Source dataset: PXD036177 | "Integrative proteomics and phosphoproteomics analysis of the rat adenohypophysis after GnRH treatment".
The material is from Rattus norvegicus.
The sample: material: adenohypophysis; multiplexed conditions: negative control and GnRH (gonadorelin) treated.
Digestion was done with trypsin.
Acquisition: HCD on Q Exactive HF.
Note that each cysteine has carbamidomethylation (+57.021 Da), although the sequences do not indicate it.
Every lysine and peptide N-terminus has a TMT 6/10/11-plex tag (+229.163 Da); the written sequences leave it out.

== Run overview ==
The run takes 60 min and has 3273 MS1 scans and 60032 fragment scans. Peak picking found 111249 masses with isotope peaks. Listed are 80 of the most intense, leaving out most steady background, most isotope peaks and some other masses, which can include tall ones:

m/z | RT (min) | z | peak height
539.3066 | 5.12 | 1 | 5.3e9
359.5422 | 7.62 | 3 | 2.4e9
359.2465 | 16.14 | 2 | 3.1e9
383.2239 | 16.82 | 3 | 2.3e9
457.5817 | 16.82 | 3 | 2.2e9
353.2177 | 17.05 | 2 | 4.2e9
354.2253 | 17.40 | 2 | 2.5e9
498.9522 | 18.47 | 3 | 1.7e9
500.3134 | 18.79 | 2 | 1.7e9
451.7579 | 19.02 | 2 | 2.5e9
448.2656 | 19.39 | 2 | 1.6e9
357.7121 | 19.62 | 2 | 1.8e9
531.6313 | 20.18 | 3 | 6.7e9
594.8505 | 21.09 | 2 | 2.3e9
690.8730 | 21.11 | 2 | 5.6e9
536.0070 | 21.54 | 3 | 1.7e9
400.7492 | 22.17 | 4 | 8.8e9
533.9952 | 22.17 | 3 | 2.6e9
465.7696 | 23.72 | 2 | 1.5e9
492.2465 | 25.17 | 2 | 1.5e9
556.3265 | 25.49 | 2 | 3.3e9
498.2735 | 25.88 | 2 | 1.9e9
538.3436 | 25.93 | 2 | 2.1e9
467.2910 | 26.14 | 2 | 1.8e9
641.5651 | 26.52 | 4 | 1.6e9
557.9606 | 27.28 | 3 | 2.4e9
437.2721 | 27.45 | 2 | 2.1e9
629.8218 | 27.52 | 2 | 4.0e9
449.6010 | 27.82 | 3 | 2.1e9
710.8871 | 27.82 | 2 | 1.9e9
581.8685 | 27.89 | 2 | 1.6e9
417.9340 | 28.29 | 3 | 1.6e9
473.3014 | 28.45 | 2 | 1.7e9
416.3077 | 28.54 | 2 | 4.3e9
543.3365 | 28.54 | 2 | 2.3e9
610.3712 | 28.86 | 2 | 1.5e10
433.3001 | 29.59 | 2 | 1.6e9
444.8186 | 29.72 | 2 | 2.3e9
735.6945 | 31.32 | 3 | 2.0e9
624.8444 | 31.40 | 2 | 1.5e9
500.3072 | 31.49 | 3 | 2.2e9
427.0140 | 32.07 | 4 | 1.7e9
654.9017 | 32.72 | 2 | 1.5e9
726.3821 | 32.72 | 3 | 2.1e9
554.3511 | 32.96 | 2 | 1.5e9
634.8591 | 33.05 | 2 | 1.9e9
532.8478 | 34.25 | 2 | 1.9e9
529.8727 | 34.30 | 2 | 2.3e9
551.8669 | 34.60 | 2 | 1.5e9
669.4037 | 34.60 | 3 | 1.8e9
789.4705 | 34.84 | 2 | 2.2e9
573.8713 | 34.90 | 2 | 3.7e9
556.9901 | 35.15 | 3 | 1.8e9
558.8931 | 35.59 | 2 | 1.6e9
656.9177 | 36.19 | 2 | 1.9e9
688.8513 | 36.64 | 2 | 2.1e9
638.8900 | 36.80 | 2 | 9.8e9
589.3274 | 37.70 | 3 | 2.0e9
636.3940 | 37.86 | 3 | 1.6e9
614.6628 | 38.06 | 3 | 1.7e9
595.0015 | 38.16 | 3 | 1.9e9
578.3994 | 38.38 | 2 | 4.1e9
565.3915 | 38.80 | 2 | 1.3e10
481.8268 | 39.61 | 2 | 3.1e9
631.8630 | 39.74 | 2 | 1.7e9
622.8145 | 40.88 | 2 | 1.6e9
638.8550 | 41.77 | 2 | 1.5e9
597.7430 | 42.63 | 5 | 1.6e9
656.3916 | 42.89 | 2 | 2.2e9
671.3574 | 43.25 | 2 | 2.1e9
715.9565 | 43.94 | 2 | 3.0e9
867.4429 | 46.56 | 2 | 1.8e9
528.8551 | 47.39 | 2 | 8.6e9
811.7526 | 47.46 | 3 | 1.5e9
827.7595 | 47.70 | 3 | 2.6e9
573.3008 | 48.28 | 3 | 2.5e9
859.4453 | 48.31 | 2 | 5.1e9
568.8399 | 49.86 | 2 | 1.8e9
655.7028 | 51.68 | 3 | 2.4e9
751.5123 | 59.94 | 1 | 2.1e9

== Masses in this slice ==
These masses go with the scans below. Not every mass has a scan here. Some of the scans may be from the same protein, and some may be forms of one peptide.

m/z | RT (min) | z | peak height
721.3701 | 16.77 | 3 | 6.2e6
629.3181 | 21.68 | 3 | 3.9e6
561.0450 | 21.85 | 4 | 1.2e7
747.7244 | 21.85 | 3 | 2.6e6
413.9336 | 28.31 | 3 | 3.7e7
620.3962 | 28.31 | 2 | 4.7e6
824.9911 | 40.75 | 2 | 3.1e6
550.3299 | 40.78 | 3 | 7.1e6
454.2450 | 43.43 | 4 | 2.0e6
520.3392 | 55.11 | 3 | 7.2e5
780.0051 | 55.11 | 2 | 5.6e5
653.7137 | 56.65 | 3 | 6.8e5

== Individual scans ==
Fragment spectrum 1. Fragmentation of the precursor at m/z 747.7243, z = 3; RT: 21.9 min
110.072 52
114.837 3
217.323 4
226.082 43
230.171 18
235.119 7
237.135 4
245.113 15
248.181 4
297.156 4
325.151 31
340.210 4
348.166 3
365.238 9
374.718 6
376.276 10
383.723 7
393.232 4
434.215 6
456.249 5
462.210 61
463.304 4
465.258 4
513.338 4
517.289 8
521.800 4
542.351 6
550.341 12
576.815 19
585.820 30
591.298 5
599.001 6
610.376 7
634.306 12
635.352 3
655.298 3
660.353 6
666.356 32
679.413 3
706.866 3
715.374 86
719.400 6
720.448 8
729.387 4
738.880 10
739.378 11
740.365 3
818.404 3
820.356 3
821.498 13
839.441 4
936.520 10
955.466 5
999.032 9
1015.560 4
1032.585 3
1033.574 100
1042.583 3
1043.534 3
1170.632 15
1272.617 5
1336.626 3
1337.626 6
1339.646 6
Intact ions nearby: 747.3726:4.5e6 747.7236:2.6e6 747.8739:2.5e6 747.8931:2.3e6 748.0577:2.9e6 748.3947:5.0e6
Top hit: ALQHSYLHKEESDPE, good
Protein: Cyclin-dependent kinase 4 (Cdk4, P35426)
Annotation:
y2	245.113
b3	542.351
b4	679.413
b4^2	340.210
b5^2	383.723
b6^2	465.258
b7	1042.583
b7^2	521.800
b13^2	999.032
b5-H2O^2	374.718
b6-H2O^2	456.249
Imm-H	110.072
tag ion	230.171

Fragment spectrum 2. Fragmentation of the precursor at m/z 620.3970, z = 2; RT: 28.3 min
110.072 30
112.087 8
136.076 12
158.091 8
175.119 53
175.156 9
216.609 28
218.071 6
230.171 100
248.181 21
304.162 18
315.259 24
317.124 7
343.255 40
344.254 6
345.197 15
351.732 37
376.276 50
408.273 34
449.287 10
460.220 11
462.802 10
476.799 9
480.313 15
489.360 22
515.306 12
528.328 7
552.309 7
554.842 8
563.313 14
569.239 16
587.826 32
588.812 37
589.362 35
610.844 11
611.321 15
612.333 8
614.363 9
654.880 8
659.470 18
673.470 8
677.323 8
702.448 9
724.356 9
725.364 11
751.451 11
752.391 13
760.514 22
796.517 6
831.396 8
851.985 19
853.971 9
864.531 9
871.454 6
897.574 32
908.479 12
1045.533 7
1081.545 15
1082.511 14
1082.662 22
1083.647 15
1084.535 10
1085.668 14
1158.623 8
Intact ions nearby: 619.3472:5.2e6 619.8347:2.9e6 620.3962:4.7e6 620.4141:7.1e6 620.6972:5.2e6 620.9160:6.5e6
Top hit: DVGLHIK, good
Protein: Serine/threonine-protein kinase PRP4 homolog (Prp4k, Q5RKH1)
Annotation:
y1	376.276
y2	489.360
y5	796.517
b1	345.197
b4	614.363
b6	864.531
Imm-H	110.072
tag ion	230.171

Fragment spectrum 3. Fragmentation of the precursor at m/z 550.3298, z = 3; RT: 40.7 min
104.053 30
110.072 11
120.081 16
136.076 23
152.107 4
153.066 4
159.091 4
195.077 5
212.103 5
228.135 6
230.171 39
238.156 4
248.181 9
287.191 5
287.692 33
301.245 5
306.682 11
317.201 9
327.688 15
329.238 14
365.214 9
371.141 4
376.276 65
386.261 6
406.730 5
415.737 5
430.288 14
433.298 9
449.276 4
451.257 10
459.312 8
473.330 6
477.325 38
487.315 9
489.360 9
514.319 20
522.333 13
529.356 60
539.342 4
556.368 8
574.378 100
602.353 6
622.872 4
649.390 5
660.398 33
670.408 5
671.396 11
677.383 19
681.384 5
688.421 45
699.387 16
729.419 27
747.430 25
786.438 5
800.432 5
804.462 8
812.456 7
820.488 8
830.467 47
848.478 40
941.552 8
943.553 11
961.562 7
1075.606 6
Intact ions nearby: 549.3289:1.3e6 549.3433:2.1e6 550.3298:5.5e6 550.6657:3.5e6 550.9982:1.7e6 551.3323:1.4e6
Top hit: VTVMSTINPTK, firm
Protein: Serine/threonine-protein kinase PRP4 homolog (Prp4k, Q5RKH1)
Annotation:
y1	376.276
y2	477.325
y3	574.378
y3^2	287.692
y4	688.421
b1	329.238
b2	430.288
b3	529.356
b4	660.398
b5	747.430
b6	848.478
b7	961.562
b8	1075.606
y2-H2O	459.312
y3-H2O	556.368
y4-H2O	670.408
y4-NH3	671.396
b5-H2O	729.419
b6-H2O	830.467
b7-H2O	943.553
a1	301.245
int NP	212.103
int IN	228.135
Imm-M	104.053
tag ion	230.171

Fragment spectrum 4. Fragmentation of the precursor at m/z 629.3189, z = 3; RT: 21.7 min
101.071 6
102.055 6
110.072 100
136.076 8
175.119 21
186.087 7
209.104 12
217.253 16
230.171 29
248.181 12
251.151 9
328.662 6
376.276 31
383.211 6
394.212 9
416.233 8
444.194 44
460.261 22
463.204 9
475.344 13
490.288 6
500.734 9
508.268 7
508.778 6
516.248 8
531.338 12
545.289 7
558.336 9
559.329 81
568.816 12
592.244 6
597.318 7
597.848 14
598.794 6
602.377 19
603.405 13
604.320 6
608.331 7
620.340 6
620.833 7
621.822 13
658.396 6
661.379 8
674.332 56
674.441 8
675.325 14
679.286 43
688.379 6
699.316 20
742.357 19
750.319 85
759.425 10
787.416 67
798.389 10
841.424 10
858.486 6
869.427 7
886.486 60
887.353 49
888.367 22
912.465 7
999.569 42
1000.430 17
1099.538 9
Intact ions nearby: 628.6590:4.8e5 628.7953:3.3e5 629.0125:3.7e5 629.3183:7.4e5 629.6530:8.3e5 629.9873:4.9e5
Top hit: NNSELVLHASECQR, firm
Protein: Trafficking protein particle complex subunit 9 (Trappc9, E9PU02)
Annotation:
y1	175.119
y3	463.204
y4	592.244
y5	679.286
y6	750.319
y7^2	444.194
y8^2	500.734
y9	1099.538
b3	545.289
b4	674.332
b5	787.416
b6	886.486
b7	999.569
b8^2	568.816
a6	858.486
int HA	209.104
int LH	251.151
Imm-Q	101.071
Imm-E	102.055
Imm-H	110.072
tag ion	230.171
Probably mixed in: M(+15.99)LPTAGQAAVGSGDAHR, charge 3, m/z 628.66; its peaks: b2 490.288, y7 699.316, b5 759.425, y8 798.389, y9 869.427

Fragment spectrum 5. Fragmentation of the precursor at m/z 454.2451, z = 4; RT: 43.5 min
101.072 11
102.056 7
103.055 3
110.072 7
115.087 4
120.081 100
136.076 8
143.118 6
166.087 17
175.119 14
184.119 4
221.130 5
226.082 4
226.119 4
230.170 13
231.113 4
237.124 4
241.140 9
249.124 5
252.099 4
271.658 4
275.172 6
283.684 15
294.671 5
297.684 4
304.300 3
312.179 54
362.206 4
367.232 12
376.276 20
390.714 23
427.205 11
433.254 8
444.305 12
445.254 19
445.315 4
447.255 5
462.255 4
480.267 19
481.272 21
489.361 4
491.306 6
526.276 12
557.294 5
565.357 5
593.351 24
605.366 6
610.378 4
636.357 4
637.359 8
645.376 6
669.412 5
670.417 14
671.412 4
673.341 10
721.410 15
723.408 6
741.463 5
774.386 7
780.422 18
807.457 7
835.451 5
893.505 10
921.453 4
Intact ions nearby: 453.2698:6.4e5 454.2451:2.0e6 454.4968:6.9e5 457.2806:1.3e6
Top hit: HNIEGIFTFVDHR, firm
Protein: Aryl hydrocarbon receptor nuclear translocator (Arnt, P41739)
Annotation:
y1	175.119
y2	312.179
y3	427.205
y4	526.276
y5	673.341
y6	774.386
y7	921.453
b1	367.232
b1^2	184.119
b2	481.272
b2^2	241.140
b3^2	297.684
b4	723.408
b4^2	362.206
b5	780.422
b5^2	390.714
b6	893.505
b6^2	447.255
int FT-CO	221.130
int FT-H2O	231.113
int FT	249.124
Imm-E	102.056
Imm-H	110.072
Imm-F	120.081
tag ion	230.170

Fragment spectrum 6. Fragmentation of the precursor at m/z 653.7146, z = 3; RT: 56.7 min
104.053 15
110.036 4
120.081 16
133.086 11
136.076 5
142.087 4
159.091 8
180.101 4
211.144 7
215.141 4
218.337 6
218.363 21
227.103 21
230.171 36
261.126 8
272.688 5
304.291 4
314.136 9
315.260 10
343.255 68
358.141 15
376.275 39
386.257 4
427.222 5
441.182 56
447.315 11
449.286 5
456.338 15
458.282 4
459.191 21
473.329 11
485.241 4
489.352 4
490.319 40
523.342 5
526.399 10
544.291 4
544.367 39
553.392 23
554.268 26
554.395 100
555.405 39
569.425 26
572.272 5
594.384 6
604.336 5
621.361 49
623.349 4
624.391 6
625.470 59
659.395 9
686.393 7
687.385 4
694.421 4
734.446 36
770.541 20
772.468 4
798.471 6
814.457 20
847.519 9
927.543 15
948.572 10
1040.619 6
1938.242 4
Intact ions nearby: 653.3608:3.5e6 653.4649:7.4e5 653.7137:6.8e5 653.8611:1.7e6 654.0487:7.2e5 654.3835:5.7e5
Top hit: DLLDQILM(+15.99)LDPAK, good
Protein: Serine/threonine-protein kinase PRP4 homolog (Prp4k, Q5RKH1)
Annotation:
y1	376.275
y2	447.315
y3	544.367
y3^2	272.688
y4	659.395
y5	772.468
b2	458.282
b4	686.393
b5	814.457
b6	927.543
b7	1040.619
Imm-M	104.053
tag ion	230.171

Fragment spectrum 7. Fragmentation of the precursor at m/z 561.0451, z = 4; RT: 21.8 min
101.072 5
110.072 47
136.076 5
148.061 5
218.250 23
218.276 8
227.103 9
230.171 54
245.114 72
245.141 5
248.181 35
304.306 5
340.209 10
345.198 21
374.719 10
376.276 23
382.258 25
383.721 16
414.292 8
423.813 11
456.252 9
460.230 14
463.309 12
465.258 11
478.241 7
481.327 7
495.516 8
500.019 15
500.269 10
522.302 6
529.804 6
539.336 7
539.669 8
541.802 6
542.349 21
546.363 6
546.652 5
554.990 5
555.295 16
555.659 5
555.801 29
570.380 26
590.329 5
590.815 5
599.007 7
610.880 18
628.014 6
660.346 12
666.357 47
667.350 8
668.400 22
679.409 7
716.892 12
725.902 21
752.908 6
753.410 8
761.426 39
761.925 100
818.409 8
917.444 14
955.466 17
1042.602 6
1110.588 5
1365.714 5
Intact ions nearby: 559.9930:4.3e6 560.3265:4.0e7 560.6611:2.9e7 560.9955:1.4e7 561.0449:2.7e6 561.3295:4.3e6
Same neutral mass as scan 1, at another charge and at about the same time. Recurring here: scan 1's b3, b4, b4^2, b5^2, b6^2 and y2.
Top hit: ALQHSYLHKEESDPE, firm
Protein: Cyclin-dependent kinase 4 (Cdk4, P35426)
Annotation:
y1	148.061
y2	245.114
b2	414.292
b3	542.349
b4	679.409
b4^2	340.209
b5^2	383.721
b6^2	465.258
b8^2	590.329
b11^3	599.007
b12^3	628.014
b13^3	666.357
y2-H2O	227.103
b5-H2O^2	374.719
b6-H2O^2	456.252
int HKEE	753.410
Imm-Q	101.072
Imm-H	110.072
Imm-Y	136.076
tag ion	230.171

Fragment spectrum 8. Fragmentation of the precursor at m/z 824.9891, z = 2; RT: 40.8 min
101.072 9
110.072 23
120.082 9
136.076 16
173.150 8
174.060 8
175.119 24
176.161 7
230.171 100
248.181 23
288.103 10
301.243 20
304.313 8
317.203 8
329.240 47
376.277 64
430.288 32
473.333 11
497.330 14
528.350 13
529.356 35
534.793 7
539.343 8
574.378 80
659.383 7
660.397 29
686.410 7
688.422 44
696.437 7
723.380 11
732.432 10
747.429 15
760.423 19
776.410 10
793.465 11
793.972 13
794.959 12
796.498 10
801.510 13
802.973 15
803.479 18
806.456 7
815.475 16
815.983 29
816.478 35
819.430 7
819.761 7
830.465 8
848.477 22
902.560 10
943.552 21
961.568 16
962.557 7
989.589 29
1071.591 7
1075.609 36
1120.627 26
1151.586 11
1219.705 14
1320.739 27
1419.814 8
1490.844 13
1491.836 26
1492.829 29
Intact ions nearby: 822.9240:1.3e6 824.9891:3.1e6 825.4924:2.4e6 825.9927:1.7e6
The same neutral mass as scan 3, in a different charge state and at about the same time. The peaks in common include that scan's b4, b5, b6, b7, b8, y1, y3 and y4.
Top hit: VTVMSTINPTK, firm
Protein: Serine/threonine-protein kinase PRP4 homolog (Prp4k, Q5RKH1)
Annotation:
y1	376.277
y3	574.378
y4	688.422
y5	801.510
y6	902.560
y7	989.589
y8	1120.627
y9	1219.705
y10	1320.739
b1	329.240
b2	430.288
b3	529.356
b4	660.397
b5	747.429
b6	848.477
b7	961.568
b8	1075.609
b6-H2O	830.465
b7-H2O	943.552
a1	301.243
parent-H2O^2	815.983
parent-NH3^2	816.478
tag ion	230.171

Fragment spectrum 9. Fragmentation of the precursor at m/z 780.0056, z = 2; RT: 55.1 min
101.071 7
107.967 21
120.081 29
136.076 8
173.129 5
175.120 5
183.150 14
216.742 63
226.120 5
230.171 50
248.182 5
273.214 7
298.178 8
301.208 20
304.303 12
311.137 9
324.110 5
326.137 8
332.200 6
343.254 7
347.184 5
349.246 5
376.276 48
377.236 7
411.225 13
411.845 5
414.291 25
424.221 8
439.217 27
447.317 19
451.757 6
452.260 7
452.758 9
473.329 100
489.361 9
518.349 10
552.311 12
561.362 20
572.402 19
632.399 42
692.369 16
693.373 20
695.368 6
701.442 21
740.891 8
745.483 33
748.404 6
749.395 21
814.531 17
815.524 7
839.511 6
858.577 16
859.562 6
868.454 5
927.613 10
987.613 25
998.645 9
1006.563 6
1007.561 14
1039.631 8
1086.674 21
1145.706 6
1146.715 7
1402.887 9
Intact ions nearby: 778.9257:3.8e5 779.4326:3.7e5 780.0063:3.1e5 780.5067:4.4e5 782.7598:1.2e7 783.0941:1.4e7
Top hit: ALFALLEVPK, firm
Protein: FRY like transcription coactivator (Fryl, D3ZQY4)
Annotation:
y1	376.276
y2	473.329
y3	572.402
y4	701.442
y5	814.531
y6	927.613
y7	998.645
y8	1145.706
b1	301.208
b2	414.291
b3	561.362
b4	632.399
b5	745.483
b6	858.577
b7	987.613
b8	1086.674
a1	273.214
int LFA	332.200
Imm-F	120.081
tag ion	230.171
y8 iso1	1146.715

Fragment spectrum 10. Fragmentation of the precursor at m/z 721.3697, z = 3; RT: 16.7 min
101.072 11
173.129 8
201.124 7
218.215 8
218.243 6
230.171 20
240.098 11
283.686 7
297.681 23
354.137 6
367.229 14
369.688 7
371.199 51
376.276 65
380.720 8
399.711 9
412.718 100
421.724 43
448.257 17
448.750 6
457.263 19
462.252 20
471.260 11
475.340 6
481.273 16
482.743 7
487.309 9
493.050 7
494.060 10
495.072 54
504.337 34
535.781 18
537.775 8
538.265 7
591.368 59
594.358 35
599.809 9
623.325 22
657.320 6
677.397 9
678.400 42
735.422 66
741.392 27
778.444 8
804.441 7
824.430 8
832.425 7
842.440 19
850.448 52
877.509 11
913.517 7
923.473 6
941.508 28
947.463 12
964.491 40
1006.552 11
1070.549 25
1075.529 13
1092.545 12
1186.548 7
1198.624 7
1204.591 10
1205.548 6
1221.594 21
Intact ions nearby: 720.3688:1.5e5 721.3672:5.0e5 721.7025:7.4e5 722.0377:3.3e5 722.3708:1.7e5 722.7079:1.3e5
Top hit: HNLM(+15.99)TVEQNN(+0.98)GSSQK, good
Protein: Serine/threonine-protein kinase PRP4 homolog (Prp4k, Q5RKH1)
Annotation:
y1	376.276
y2	504.337
y3	591.368
y4	678.400
y5	735.422
y6	850.448
y7	964.491
y7^2	482.743
y8	1092.545
y9	1221.594
b1	367.229
b2	481.273
b3	594.358
b3^2	297.681
b4	741.392
b4^2	371.199
b5	842.440
b5^2	421.724
b6	941.508
b6^2	471.260
b7	1070.549
b7^2	535.781
b8	1198.624
b8^2	599.809
y2-NH3	487.309
y7-NH3	947.463
y8-NH3	1075.529
y8-H2O^2	537.775
y8-NH3^2	538.265
b4-CH4SO	677.397
b5-CH4SO	778.444
b5-H2O	824.430
b5-H2O^2	412.718
b6-CH4SO	877.509
b6-H2O^2	462.252
b7-CH4SO	1006.552
a6	913.517
int TV-CO	173.129
int TV	201.124
Imm-Q	101.072
tag ion	230.171

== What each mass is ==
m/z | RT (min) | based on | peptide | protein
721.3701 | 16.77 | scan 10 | HNLM(+15.99)TVEQNN(+0.98)GSSQK | Prp4k
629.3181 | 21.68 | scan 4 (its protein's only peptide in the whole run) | NNSELVLHASECQR | Trappc9 (rests on one peptide)
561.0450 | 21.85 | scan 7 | ALQHSYLHKEESDPE | Cdk4
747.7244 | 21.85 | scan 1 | ALQHSYLHKEESDPE | Cdk4
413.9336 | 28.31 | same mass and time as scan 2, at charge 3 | DVGLHIK | Prp4k
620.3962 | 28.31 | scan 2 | DVGLHIK | Prp4k
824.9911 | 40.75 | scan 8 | VTVMSTINPTK | Prp4k
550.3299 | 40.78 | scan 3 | VTVMSTINPTK | Prp4k
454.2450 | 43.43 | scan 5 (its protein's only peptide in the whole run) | HNIEGIFTFVDHR | Arnt (rests on one peptide)
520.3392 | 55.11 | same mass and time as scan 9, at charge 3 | ALFALLEVPK | Fryl
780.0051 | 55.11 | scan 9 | ALFALLEVPK | Fryl
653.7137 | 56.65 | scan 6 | DLLDQILM(+15.99)LDPAK | Prp4k

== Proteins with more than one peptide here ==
- Scans 2, 3, 6, 8 and 10: 4 peptides of Serine/threonine-protein kinase PRP4 homolog (Prp4k, Q5RKH1). These scans cover residues 611-625, 784-790, 943-953 and 978-990 of its 1007 residues.